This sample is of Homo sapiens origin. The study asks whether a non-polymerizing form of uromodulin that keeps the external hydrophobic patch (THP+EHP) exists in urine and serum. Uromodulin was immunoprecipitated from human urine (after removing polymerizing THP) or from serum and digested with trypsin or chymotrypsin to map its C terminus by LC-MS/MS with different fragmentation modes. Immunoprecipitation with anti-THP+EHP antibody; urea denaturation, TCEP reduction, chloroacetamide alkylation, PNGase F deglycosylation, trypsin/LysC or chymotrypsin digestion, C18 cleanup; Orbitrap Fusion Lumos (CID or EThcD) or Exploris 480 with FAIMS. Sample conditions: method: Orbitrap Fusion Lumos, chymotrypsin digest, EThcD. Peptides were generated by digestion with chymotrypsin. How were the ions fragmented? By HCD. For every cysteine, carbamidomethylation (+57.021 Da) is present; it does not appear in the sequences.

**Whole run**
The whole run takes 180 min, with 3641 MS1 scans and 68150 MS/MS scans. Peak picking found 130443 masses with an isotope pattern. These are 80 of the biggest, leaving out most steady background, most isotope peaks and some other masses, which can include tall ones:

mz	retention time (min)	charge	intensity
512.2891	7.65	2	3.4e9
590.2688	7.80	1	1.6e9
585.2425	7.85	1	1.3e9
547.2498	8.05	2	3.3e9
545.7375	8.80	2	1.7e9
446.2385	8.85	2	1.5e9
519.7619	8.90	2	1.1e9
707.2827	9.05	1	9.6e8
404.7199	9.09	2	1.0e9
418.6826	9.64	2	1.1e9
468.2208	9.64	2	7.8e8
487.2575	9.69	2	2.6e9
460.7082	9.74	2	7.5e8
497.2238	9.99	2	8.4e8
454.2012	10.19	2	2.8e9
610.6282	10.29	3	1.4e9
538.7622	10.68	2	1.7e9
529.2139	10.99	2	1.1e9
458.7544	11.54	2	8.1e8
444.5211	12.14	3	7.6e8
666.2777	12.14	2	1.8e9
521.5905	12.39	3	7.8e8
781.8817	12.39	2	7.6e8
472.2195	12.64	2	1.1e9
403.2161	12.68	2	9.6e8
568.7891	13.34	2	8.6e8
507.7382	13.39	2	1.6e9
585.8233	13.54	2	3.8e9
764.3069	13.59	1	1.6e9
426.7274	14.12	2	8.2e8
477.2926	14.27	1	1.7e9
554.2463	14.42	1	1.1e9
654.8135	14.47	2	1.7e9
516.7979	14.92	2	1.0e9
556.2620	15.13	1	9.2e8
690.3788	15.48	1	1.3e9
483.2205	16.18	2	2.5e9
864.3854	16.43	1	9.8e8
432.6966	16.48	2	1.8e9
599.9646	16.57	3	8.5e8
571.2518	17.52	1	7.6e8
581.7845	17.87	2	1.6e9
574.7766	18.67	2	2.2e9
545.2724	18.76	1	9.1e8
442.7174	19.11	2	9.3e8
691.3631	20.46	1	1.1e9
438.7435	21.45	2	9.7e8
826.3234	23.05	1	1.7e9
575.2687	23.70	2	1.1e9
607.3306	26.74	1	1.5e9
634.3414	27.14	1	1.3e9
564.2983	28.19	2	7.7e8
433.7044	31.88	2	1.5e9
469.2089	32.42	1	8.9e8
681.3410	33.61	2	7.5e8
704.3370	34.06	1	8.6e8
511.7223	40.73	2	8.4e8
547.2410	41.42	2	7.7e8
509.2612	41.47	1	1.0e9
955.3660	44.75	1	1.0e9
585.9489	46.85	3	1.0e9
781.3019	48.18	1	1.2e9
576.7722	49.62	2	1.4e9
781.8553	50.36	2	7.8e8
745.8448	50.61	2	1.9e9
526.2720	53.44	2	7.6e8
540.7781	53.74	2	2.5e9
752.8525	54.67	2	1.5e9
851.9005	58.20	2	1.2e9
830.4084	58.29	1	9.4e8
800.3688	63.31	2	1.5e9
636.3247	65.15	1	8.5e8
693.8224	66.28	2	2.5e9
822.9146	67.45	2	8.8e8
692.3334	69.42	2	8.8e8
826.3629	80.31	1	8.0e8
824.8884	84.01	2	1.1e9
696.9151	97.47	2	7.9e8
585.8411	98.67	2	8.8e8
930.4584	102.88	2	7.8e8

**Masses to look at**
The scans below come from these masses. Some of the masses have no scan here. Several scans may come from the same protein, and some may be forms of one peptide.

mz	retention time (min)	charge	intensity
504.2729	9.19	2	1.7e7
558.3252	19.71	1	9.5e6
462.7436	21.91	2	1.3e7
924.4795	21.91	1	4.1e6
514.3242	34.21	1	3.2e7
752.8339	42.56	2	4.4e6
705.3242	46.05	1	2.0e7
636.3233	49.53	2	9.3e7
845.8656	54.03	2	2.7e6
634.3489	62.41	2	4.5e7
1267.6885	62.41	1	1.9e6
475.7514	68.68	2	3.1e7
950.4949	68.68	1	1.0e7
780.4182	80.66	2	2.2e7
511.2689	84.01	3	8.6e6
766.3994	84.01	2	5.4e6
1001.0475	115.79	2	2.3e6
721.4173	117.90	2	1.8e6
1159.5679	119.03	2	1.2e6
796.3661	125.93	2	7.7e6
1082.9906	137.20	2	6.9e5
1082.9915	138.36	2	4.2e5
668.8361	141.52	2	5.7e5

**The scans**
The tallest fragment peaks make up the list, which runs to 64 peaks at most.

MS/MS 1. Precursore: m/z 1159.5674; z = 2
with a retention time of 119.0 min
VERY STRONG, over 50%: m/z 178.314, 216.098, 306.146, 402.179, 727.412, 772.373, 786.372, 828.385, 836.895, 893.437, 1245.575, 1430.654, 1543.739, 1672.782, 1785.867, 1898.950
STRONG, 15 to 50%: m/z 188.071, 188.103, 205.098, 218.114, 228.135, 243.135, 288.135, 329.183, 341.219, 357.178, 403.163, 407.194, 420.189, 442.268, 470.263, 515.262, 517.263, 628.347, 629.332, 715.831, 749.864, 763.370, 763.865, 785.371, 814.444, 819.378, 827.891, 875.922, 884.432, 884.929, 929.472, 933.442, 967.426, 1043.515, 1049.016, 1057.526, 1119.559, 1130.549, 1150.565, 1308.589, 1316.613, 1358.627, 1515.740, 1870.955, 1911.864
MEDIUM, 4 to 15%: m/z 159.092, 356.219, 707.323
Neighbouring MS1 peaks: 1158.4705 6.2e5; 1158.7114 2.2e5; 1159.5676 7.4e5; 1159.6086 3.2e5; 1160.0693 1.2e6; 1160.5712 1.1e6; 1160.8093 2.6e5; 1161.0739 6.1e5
Suggested sequence: SSSPRVLSN[Deamidated]NSDANLELINTW, probability 95%
From: Plasma protease C1 inhibitor (SERPING1, P05155)
Matched peaks: 216.098: int. NT, 1672.782: b16+, 1898.950: b18+, 836.895: b16++, 402.179: y3-H2O+, 1785.867: b17+, 306.146: y2+, 772.373: b15++, 1543.739: b15+, 828.385: b16-NH3++, 893.437: b17++, 1245.575: b12+, 727.412: b7+, 1430.654: b14+, 1316.613: b13+, 403.163: y3-NH3+, 884.929: b17-NH3++, 929.472: b9+, 715.831: b14++, 228.135: int. NL, 515.262: b5+, 420.189: y3+, 205.098: y1+, 329.183: int. INT, 827.891: b16-H2O++, 243.135: int. LE, 188.103: int. NT-CO, 884.432: b17-H2O++, 442.268: int. LINT, 1043.515: b10+, 1057.526: b20++, 763.865: b15-NH3++, 1870.955: a18+, 470.263: int. NLEL, 1515.740: a15+, 341.219: int. LIN, 288.135: y2-H2O+, 1130.549: b11+, 629.332: y5-NH3+, 357.178: int. NLE, 763.370: b15-H2O++, 814.444: b8+, 1049.016: b20-NH3++, 1150.565: precursor-H2O++, 628.347: y5-H2O+, 159.092: W immonium, 356.219: int. LEL, 707.323: b14-NH3++

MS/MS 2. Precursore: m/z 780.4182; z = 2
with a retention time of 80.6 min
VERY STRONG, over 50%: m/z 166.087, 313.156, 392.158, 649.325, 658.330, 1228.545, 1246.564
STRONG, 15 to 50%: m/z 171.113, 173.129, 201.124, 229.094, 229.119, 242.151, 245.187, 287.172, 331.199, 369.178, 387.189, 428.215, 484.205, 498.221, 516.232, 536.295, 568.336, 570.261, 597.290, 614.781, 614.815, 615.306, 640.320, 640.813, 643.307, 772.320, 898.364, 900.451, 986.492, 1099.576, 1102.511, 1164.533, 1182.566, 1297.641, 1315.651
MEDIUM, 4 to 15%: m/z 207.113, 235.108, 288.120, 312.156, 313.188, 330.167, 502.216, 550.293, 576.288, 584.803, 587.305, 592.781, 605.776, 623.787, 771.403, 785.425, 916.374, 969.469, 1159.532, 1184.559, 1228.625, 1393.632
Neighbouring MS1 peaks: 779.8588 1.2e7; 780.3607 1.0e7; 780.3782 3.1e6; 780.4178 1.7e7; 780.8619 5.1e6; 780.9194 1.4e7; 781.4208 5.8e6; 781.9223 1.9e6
Suggested sequence: LGAGENTKTNLESIL, probability 99%
From: Plasma protease C1 inhibitor (SERPING1, P05155)
Matched peaks: 649.325: b13-H2O++, 658.330: b13++, 1315.651: b13+, 331.199: int. TKT, 1297.641: b13-H2O+, 1099.576: b11+, 245.187: y2+, 986.492: b10+, 171.113: b2+, 614.815: b12++, 242.151: b3+, 428.215: b5+, 643.307: b7+, 312.156: int. LES-H2O, 1228.625: b12+, 550.293: b11++, 330.167: int. LES, 313.188: int. TKT-H2O, 969.469: b10-NH3+, 771.403: b8+

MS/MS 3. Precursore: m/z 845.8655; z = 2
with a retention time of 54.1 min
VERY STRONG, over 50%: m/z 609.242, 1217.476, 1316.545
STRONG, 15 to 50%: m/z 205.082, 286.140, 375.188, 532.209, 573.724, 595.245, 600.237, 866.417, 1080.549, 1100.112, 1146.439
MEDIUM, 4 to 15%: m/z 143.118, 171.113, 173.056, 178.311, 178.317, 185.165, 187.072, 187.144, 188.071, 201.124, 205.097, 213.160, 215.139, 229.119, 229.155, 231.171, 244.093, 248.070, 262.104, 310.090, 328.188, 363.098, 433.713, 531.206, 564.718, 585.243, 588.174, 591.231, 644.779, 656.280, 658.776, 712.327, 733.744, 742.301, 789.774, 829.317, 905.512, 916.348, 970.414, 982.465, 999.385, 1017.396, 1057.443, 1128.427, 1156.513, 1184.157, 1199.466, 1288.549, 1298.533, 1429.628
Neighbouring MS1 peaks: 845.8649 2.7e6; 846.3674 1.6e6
Suggested sequence: CSDLESHSTEAVLGDA, probability 99%
From: Plasma protease C1 inhibitor (SERPING1, P05155)
Matched peaks: 609.242: b11++, 1217.476: b11+, 1316.545: b12+, 573.724: b10++, 375.188: y4+, 286.140: int. LGD, 205.082: y2+, 1146.439: b10+, 600.237: b11-H2O++, 564.718: b10-H2O++, 173.056: int. GD, 262.104: y3+, 1429.628: b13+, 363.098: b3+, 658.776: b12++, 229.119: int. DL, 1298.533: b12-H2O+, 916.348: b8+, 1288.549: a12+, 829.317: b7+, 1199.466: b11-H2O+, 1017.396: b9+, 213.160: int. VL, 171.113: int. AV, 248.070: b2+, 1128.427: b10-H2O+, 185.165: int. VL-CO, 143.118: int. AV-CO, 999.385: b9-H2O+, 201.124: int. DL-CO, 187.072: y2-H2O+, 244.093: y3-H2O+

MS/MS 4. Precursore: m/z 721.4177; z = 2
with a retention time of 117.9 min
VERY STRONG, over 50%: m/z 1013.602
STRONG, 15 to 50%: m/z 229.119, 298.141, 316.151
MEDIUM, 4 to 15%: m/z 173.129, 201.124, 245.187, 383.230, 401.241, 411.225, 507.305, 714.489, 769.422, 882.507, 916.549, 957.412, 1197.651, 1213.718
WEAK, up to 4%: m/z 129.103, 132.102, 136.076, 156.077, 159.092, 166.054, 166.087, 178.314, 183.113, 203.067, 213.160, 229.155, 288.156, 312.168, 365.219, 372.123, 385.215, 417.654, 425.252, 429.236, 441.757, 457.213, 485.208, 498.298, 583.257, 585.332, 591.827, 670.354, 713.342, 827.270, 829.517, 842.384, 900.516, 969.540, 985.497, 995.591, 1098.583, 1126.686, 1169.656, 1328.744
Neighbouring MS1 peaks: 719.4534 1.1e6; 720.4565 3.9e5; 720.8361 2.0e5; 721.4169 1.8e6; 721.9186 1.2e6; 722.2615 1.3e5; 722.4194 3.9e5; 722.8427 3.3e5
Suggested sequence: LDSLPSDTRLVLL, probability 99%
From: Plasma protease C1 inhibitor (SERPING1, P05155)
Matched peaks: 1013.602: y9+, 316.151: b3+, 298.141: b3-H2O+, 229.119: b2+, 714.489: y6+, 507.305: y9++, 1197.651: b11+, 411.225: b4-H2O+, 245.187: y2+, 401.241: a4+, 201.124: a2+, 916.549: y8+, 1213.718: y11+, 995.591: y9-H2O+, 829.517: y7+, 1169.656: a11+, 429.236: b4+, 1098.583: b10+, 1126.686: y10+, 1328.744: y12+, 670.354: int. PSDTRL, 132.102: y1+, 213.160: int. LV, 498.298: y9-H2O++, 288.156: a3+, 985.497: b9+, 203.067: int. DS

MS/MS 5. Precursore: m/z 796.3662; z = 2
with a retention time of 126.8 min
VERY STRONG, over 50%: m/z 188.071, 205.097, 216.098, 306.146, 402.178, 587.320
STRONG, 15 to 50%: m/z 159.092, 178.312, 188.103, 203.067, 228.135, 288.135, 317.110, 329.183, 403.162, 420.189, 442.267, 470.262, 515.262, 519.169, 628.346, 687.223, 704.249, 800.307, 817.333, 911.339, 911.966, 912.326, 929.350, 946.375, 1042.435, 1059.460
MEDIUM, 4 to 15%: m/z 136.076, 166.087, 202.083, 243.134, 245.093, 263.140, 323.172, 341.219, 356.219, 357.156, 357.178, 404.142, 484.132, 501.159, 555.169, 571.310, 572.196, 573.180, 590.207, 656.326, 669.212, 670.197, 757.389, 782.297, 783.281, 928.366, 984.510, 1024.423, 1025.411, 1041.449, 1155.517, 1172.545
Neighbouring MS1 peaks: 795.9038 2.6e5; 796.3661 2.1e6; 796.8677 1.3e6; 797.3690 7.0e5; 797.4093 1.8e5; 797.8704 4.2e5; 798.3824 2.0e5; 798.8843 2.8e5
Compared with scan 1, the neutral mass is about 726.40 Da lighter. Recurring here: scan 1's y1+, y2+ and y3+. Shifted by that mass: that scan's b10+ to 317.110 (b3+ here), b11+ to 404.142 (b4+ here), b12+ to 519.169 (b5+ here), b13+ to 590.207 (b6+ here), b14+ to 704.249 (b7+ here).
Suggested sequence: SNN[Deamidated]SDANLELINTW, probability 55%; alternatively SN[Deamidated]NSDANLELINTW, probability 40%
The doubt is over which residue is modified.
From: Plasma protease C1 inhibitor (SERPING1, P05155)
Matched peaks (best match): 306.146: y2+, 402.178: y3-H2O+, 205.097: y1+, 216.098: int. NT, 403.162: y3-NH3+, 817.333: b8+, 929.350: b9-NH3+, 1042.435: b10-NH3+, 800.307: b8-NH3+, 1059.460: b10+, 946.375: b9+, 188.103: int. NT-CO, 420.189: y3+, 687.223: b7-NH3+, 470.262: int. NLEL, 159.092: W immonium, 228.135: int. NL, 317.110: b3+, 515.262: y4-H2O+, 288.135: y2-H2O+, 704.249: b7+, 329.183: int. INT, 203.067: int. N[Deamidated]S, 628.346: y5-H2O+, 519.169: b5+, 442.267: int. LINT, 590.207: b6+, 356.219: int. LEL, 501.159: b5-H2O+, 928.366: b9-H2O+, 1041.449: b10-H2O+, 202.083: b2+, 243.134: int. LE, 1155.517: b11-NH3+, 572.196: b6-H2O+, 404.142: b4+, 1172.545: b11+, 341.219: int. LIN, 573.180: b6-NH3+, 984.510: y8-H2O+, 357.178: int. NLE, 757.389: y6-H2O+

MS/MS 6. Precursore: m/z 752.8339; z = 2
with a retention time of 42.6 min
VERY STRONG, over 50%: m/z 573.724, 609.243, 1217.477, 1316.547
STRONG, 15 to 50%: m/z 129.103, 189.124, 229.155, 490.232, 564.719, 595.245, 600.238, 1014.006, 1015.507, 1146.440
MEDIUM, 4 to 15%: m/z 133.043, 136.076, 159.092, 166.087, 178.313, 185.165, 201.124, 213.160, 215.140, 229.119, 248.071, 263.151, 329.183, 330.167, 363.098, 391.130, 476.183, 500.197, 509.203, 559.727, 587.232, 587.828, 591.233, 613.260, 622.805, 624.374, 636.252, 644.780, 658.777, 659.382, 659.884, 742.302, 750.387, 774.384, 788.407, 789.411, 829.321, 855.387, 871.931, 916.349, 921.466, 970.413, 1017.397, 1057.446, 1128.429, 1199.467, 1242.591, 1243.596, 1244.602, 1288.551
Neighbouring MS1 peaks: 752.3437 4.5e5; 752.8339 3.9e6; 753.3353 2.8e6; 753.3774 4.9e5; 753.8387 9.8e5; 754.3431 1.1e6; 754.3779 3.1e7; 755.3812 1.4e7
Relative to scan 3, the neutral mass is about 186.06 Da lighter. The peaks in common include that scan's b8+, b9+, b10+, b10++, b11+, b11++, b12+ and b12++. Shifted by that mass: scan 3's y4+ to 189.124 (y2+ here).
Suggested sequence: CSDLESHSTEAVLG, probability 99%
From: Plasma protease C1 inhibitor (SERPING1, P05155)
Matched peaks: 1217.477: b11+, 609.243: b11++, 573.724: b10++, 1316.547: b12+, 189.124: y2+, 564.719: b10-H2O++, 600.238: b11-H2O++, 1146.440: b10+, 213.160: int. VL, 363.098: b3+, 133.043: a1+, 829.321: b7+, 248.071: b2+, 509.203: b9++, 1199.467: b11-H2O+, 1017.397: b9+, 1288.551: a12+, 185.165: int. VL-CO, 500.197: b9-H2O++, 916.349: b8+, 229.119: int. DL, 201.124: int. DL-CO, 1128.429: b10-H2O+, 330.167: int. LES, 658.777: b12++, 476.183: b4+

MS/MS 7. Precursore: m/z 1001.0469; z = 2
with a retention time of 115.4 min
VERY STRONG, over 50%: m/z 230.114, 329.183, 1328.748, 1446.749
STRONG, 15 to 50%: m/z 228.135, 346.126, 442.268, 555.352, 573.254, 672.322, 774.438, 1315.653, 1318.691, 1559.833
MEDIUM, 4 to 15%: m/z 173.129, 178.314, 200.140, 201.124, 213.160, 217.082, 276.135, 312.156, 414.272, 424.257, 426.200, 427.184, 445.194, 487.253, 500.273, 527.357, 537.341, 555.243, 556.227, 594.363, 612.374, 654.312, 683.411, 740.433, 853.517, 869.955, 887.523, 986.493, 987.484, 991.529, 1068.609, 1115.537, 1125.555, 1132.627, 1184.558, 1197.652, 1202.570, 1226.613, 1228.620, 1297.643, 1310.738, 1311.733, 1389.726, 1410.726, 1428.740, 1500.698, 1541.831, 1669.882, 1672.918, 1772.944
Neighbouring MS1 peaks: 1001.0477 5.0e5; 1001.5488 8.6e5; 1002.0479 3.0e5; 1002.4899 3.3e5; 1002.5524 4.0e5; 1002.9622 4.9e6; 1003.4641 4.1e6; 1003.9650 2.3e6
Compared with scan 2, this peptide measures about 441.26 Da heavier. Moved by the same mass: scan 2's b2+ to 612.374 (b6+ here), b3+ to 683.411 (b7+ here), b12+ to 1669.882 (b16+ here).
Suggested sequence: TQVLLGAGENTKTNLESIL, probability 99%
From: Plasma protease C1 inhibitor (SERPING1, P05155)
Matched peaks: 329.183: b3+, 230.114: b2+, 1446.749: y14+, 442.268: b4+, 1318.691: y12+, 1559.833: y15+, 555.352: b5+, 228.135: int. QV, 200.140: int. QV-CO, 1428.740: y14-H2O+, 201.124: int. SI, 683.411: b7+, 1389.726: y13+, 740.433: b8+, 1672.918: y16+, 1410.726: b14-NH3+, 537.341: b5-H2O+, 312.156: b3-NH3+, 414.272: a4+, 869.955: b17-H2O++, 424.257: b4-H2O+, 527.357: a5+, 173.129: int. SI-CO, 217.082: int. ES, 1541.831: y15-H2O+, 213.160: int. VL, 1132.627: y10+, 612.374: b6+, 1669.882: b16+, 594.363: b6-H2O+

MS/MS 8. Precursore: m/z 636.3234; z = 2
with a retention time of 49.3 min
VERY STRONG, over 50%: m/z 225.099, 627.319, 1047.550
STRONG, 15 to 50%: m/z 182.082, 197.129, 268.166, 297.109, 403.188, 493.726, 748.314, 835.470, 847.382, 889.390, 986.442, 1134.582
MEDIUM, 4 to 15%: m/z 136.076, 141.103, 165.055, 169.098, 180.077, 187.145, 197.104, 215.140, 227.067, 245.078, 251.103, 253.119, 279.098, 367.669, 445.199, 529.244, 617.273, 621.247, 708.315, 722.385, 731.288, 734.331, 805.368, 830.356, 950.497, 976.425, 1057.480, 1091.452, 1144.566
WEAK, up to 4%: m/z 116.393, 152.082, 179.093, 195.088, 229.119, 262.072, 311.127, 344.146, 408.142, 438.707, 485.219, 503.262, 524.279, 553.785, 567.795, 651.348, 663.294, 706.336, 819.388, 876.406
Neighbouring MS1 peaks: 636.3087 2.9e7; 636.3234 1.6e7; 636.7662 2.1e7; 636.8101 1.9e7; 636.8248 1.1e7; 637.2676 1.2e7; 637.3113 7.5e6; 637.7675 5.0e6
Suggested sequence: HSPDLAIRDTF, probability 99%
From: Plasma protease C1 inhibitor (SERPING1, P05155)
Matched peaks: 1047.550: y9+, 225.099: b2+, 627.319: precursor-H2O++, 1134.582: y10+, 835.470: y7+, 197.104: a2+, 722.385: y6+, 950.497: y8+, 524.279: y9++, 651.348: y5+, 503.262: b9++, 553.785: b10++, 567.795: y10++
Probably co-isolated: KNMQDMVEDY/2 at m/z 636.77, with 182.082: y1+, 297.109: y2+, 617.273: b5+, 748.314: b6+, 847.382: b7+, 976.425: b8+, 1091.452: b9+

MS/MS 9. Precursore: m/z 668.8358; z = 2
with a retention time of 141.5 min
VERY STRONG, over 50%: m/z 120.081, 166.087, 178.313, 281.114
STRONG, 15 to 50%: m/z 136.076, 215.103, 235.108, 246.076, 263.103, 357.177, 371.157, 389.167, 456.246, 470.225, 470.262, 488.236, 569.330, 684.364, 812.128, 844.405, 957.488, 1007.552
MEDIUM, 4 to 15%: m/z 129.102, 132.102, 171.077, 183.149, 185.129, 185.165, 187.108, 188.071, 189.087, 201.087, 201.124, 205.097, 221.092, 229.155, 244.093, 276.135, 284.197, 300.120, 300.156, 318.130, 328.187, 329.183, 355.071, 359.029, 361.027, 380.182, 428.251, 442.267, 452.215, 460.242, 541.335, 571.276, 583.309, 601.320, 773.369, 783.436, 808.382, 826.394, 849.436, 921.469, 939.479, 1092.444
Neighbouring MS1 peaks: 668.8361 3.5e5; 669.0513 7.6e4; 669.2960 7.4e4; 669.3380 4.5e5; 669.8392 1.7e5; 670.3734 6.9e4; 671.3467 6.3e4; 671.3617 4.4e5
Suggested sequence: STEAVLGDALVDF, probability 99%
From: Plasma protease C1 inhibitor (SERPING1, P05155)
Matched peaks: 281.114: y2+, 166.087: y1+, 120.081: F immonium, 389.167: b4+, 844.405: b9+, 357.177: int. LGDA, 488.236: b5+, 215.103: int. VD, 263.103: y2-H2O+, 371.157: b4-H2O+, 470.225: b5-H2O+, 957.488: b10+, 826.394: b9-H2O+, 318.130: b3+, 300.156: int. EAV, 601.320: b6+, 189.087: b2+, 300.120: b3-H2O+, 244.093: int. GDA, 773.369: b8+, 583.309: b6-H2O+, 284.197: int. AVL, 171.077: b2-H2O+, 201.087: int. EA, 460.242: a5+, 187.108: int. VD-CO, 849.436: y8+, 380.182: y3+, 939.479: b10-H2O+, 328.187: int. LVD, 185.129: int. AL

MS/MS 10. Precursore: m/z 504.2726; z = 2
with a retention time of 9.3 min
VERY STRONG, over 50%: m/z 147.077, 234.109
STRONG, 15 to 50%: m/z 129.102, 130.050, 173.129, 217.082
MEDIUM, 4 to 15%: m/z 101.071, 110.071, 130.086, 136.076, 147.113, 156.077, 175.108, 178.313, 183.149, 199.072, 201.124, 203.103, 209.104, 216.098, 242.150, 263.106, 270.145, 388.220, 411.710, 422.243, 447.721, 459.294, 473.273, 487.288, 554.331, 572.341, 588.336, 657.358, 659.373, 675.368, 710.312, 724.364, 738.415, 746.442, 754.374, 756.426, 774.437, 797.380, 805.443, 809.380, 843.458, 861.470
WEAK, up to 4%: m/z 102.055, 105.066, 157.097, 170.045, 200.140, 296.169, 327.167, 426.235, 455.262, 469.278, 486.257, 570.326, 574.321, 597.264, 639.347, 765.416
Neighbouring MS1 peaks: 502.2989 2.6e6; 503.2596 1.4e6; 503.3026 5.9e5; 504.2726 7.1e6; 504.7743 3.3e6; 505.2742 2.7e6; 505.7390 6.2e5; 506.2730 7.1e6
Suggested sequence: TTKGVTSVSQ, probability 99%
From: Plasma protease C1 inhibitor (SERPING1, P05155)
Matched peaks: 234.109: y2+, 147.077: y1+, 129.102: int. GV-CO, 217.082: y2-NH3+, 130.050: y1-NH3+, 173.129: int. VT-CO, 675.368: b7+, 774.437: b8+, 216.098: y2-H2O+, 487.288: b5+, 657.358: b7-H2O+, 756.426: b8-H2O+, 861.470: b9+, 201.124: int. VT, 459.294: a5+, 843.458: b9-H2O+, 203.103: b2+, 805.443: y8+, 588.336: b6+, 175.108: a2+, 746.442: a8+, 101.071: Q immonium, 388.220: b4+, 469.278: b5-H2O+, 570.326: b6-H2O+, 157.097: int. GV

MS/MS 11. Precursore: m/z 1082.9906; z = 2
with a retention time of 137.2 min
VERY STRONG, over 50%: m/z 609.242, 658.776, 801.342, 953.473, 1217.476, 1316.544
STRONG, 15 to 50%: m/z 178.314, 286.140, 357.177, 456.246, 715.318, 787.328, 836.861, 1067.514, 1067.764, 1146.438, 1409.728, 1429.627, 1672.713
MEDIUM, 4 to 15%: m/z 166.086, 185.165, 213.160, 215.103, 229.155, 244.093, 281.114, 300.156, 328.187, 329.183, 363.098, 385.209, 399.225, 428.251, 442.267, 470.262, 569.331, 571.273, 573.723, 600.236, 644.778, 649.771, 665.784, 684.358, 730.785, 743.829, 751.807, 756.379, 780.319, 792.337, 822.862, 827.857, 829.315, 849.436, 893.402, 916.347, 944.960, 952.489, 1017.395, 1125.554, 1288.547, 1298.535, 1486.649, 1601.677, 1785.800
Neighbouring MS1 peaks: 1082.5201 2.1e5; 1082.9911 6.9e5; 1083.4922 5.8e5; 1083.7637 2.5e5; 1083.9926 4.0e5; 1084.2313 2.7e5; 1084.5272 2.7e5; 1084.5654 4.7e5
Against scan 3, the neutral mass is about 474.25 Da heavier. Recurring here: that scan's b9+, b10+, b10++, b11+, b11++, b12+, b12++ and b13+. Moved by the same mass: that scan's y4+ to 849.436 (y8+ here).
Suggested sequence: CSDLESHSTEAVLGDALVDF, probability 99%
From: Plasma protease C1 inhibitor (SERPING1, P05155)
Matched peaks: 1316.544: b12+, 609.242: b11++, 1217.476: b11+, 801.342: b15++, 658.776: b12++, 1429.627: b13+, 836.861: b16++, 357.177: int. LGDA, 1146.438: b10+, 715.318: b13++, 1672.713: b16+, 286.140: int. LGD, 1601.677: b15+, 281.114: y2+, 827.857: b16-H2O++, 215.103: int. VD, 244.093: int. GDA, 1785.800: b17+, 792.337: b15-H2O++, 829.315: b7+, 166.086: y1+, 1298.535: b12-H2O+, 649.771: b12-H2O++, 300.156: int. EAV, 213.160: int. VL, 363.098: b3+, 849.436: y8+, 385.209: int. VLGD, 743.829: b14++, 1486.649: b14+, 328.187: int. LVD, 893.402: b17++, 573.723: b10++, 185.165: int. VL-CO, 600.236: b11-H2O++, 399.225: int. DALV, 916.347: b8+, 1288.547: a12+, 1017.395: b9+

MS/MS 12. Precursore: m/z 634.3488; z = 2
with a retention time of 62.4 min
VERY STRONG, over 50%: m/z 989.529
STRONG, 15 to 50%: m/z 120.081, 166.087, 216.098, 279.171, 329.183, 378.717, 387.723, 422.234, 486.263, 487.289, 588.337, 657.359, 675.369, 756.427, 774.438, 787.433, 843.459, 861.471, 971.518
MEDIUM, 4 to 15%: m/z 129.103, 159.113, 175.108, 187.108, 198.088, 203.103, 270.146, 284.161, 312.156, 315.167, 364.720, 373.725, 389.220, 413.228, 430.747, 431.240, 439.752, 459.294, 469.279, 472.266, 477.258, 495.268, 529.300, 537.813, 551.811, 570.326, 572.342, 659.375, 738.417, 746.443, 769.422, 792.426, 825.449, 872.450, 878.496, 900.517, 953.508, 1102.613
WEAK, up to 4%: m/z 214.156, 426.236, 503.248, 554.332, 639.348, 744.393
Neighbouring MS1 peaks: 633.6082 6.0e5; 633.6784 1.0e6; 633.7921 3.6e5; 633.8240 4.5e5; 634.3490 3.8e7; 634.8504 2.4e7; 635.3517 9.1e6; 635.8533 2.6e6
Relative to scan 10, this peptide measures about 260.15 Da heavier. The peaks in common include that scan's b2+, b5+, b6+, b7+, b8+ and b9+.
Suggested sequence: TTKGVTSVSQIF, probability 99%
From: Plasma protease C1 inhibitor (SERPING1, P05155)
Matched peaks: 989.529: b10+, 774.438: b8+, 216.098: int. SQ, 279.171: y2+, 971.518: b10-H2O+, 675.369: b7+, 166.087: y1+, 487.289: b5+, 422.234: b9-H2O++, 843.459: b9-H2O+, 657.359: b7-H2O+, 378.717: b8-H2O++, 486.263: b10-H2O++, 756.427: b8-H2O+, 329.183: b7-H2O++, 120.081: F immonium, 588.337: b6+, 861.471: b9+, 387.723: b8++, 431.240: b9++, 495.268: b10++, 203.103: b2+, 1102.613: b11+, 551.811: b11++, 175.108: a2+, 187.108: int. SV, 570.326: b6-H2O+, 389.220: y3-H2O+, 198.088: int. SQ-H2O, 746.443: a8+, 459.294: a5+, 315.167: int. VSQ, 159.113: int. SV-CO, 469.279: b5-H2O+

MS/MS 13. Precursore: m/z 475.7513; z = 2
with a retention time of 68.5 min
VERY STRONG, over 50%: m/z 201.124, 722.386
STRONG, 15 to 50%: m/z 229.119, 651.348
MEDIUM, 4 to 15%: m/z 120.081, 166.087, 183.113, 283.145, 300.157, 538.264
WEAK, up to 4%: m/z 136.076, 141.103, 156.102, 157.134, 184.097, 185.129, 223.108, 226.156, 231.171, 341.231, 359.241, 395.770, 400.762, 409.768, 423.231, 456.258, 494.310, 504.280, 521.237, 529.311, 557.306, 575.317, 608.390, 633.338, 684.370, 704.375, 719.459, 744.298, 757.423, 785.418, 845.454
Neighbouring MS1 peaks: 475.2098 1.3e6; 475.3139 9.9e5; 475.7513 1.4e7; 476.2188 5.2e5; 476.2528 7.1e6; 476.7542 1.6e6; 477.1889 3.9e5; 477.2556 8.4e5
Suggested sequence: DLAIRDTF, probability 98%
From: Plasma protease C1 inhibitor (SERPING1, P05155)
Matched peaks: 201.124: a2+, 722.386: y6+, 651.348: y5+, 229.119: b2+, 538.264: y4+, 120.081: F immonium, 166.087: y1+, 300.157: b3+, 785.418: b7+, 157.134: int. LA-CO, 521.237: y4-NH3+, 757.423: a7+, 704.375: y6-H2O+, 456.258: int. AIRD, 684.370: b6+, 341.231: int. AIR, 185.129: int. LA, 633.338: y5-H2O+

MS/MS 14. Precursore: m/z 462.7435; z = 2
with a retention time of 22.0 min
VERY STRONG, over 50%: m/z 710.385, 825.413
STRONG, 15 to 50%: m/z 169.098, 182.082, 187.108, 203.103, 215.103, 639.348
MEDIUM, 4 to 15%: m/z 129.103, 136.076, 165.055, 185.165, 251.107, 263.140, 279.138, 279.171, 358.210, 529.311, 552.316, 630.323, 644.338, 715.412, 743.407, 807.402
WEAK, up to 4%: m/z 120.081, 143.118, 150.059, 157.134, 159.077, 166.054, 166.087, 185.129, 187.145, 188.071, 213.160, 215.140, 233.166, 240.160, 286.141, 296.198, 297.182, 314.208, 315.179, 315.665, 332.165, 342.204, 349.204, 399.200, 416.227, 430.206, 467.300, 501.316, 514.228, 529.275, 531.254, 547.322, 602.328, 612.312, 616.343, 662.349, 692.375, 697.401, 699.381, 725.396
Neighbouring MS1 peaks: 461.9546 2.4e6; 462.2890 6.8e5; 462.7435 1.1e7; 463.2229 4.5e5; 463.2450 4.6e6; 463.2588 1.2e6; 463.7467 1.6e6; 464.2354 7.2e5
Suggested sequence: VN[Deamidated]ASRTLY, probability 99%
From: Plasma protease C1 inhibitor (SERPING1, P05155)
Matched peaks: 825.413: y7+, 710.385: y6+, 215.103: b2+, 187.108: a2+, 639.348: y5+, 182.082: y1+, 136.076: Y immonium, 743.407: b7+, 630.323: b6+, 715.412: a7+, 807.402: y7-H2O+, 552.316: y4+, 692.375: y6-H2O+, 602.328: a6+, 315.179: int. ASR, 612.312: b6-H2O+, 430.206: int. N[Deamidated]ASR, 215.140: int. TL, 529.275: b5+, 416.227: int. ASRT, 187.145: int. TL-CO, 725.396: b7-H2O+, 286.141: b3+, 159.077: int. AS, 315.665: b6++

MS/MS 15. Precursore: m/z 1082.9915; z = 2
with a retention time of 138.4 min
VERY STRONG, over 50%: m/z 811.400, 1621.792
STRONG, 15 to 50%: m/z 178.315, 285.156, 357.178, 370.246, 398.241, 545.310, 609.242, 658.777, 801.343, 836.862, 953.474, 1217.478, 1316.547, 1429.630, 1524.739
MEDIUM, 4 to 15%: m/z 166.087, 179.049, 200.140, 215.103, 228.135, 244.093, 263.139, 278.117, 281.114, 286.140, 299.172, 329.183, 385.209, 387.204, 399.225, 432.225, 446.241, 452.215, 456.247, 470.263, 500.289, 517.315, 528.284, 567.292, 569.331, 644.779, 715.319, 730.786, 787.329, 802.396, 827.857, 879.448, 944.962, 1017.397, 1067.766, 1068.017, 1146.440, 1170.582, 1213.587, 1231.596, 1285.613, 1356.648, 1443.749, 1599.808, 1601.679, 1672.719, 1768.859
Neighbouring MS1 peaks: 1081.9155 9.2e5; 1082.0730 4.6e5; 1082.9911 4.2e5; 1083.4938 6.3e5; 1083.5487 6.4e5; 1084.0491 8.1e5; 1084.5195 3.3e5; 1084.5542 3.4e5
The same precursor as scan 11. Recurring here: that scan's b13+, b13++, b15+, b15++, b16+, b16++, y1+ and y2+.
Suggested sequence: CSDLESHSTEAVLGDALVDF, probability 90%
From: Plasma protease C1 inhibitor (SERPING1, P05155)
Matched peaks: 1316.547: b12+, 609.242: b11++, 1217.478: b11+, 658.777: b12++, 801.343: b15++, 1429.630: b13+, 836.862: b16++, 357.178: int. LGDA, 1146.440: b10+, 715.319: b13++, 286.140: int. LGD, 1672.719: b16+, 281.114: y2+, 166.087: y1+, 385.209: int. VLGD, 827.857: b16-H2O++, 244.093: int. GDA, 1601.679: b15+, 399.225: int. DALV, 1017.397: b9+

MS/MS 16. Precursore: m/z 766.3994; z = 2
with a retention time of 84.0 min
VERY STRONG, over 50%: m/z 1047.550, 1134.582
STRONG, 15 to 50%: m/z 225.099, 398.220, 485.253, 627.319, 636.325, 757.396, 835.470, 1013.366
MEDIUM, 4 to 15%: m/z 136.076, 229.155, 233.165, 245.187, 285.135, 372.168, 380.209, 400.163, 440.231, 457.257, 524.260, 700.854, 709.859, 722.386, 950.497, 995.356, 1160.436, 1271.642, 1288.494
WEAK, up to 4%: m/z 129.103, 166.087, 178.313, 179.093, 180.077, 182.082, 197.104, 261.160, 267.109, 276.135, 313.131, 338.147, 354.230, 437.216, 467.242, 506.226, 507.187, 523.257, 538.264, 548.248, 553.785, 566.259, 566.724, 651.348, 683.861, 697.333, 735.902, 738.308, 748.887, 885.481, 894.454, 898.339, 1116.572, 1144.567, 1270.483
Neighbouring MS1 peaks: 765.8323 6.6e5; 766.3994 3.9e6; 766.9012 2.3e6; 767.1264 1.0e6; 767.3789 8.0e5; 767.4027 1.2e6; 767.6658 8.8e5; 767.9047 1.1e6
Against scan 8, the neutral mass is about 260.15 Da heavier. The peaks in common include scan 8's y5+, y6+, y7+, y8+, y9+ and y10+. Shifted by that mass, divided by the ion's charge: scan 8's b2+ to 485.253 (b4+ here), b10++ to 683.861 (b12++ here).
Suggested sequence: IFHSPDLAIRDTF, probability 99%
From: Plasma protease C1 inhibitor (SERPING1, P05155)
Matched peaks: 1047.550: y9+, 1134.582: y10+, 398.220: b3+, 627.319: y11-H2O++, 636.325: y11++, 225.099: int. HS, 485.253: b4+, 835.470: y7+, 757.396: precursor-H2O++, 1271.642: y11+, 285.135: int. FH, 709.859: y12++, 233.165: a2+, 380.209: b3-H2O+, 722.386: y6+, 372.168: int. FHS, 700.854: y12-H2O++, 950.497: y8+, 457.257: a4+, 538.264: y4+, 1116.572: y10-H2O+, 651.348: y5+, 197.104: int. HS-CO, 467.242: b4-H2O+, 166.087: y1+, 683.861: b12++, 261.160: b2+, 697.333: b6+

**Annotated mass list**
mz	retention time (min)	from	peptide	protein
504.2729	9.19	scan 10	TTKGVTSVSQ	SERPING1
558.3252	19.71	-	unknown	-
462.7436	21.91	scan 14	VN[Deamidated]ASRTLY	SERPING1
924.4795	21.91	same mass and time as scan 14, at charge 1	VN[Deamidated]ASRTLY	SERPING1
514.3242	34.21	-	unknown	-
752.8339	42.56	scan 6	CSDLESHSTEAVLG	SERPING1
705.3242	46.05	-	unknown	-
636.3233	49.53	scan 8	HSPDLAIRDTF	SERPING1
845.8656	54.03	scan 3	CSDLESHSTEAVLGDA	SERPING1
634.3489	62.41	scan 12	TTKGVTSVSQIF	SERPING1
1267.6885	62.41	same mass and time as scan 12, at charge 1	TTKGVTSVSQIF	SERPING1
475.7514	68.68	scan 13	DLAIRDTF	SERPING1
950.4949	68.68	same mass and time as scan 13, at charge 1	DLAIRDTF	SERPING1
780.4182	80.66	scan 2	LGAGENTKTNLESIL	SERPING1
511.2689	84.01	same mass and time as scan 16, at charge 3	IFHSPDLAIRDTF	SERPING1
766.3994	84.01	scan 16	IFHSPDLAIRDTF	SERPING1
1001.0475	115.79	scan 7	TQVLLGAGENTKTNLESIL	SERPING1
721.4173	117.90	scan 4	LDSLPSDTRLVLL	SERPING1
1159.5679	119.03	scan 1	SSSPRVLSN[Deamidated]NSDANLELINTW	SERPING1
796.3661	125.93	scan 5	SNN[Deamidated]SDANLELINTW (site uncertain)	SERPING1
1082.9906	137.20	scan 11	CSDLESHSTEAVLGDALVDF	SERPING1
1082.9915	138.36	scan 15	CSDLESHSTEAVLGDALVDF	SERPING1
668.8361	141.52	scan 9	STEAVLGDALVDF	SERPING1

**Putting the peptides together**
- Scans 1, 2, 3, 4, 5, 6, 7, 8, 9, 10, 11, 12, 13, 14, 15 and 16: 15 peptides of Plasma protease C1 inhibitor (SERPING1, P05155). These scans cover residues 130-149, 179-197, 214-265 and 278-290 of its 500 residues.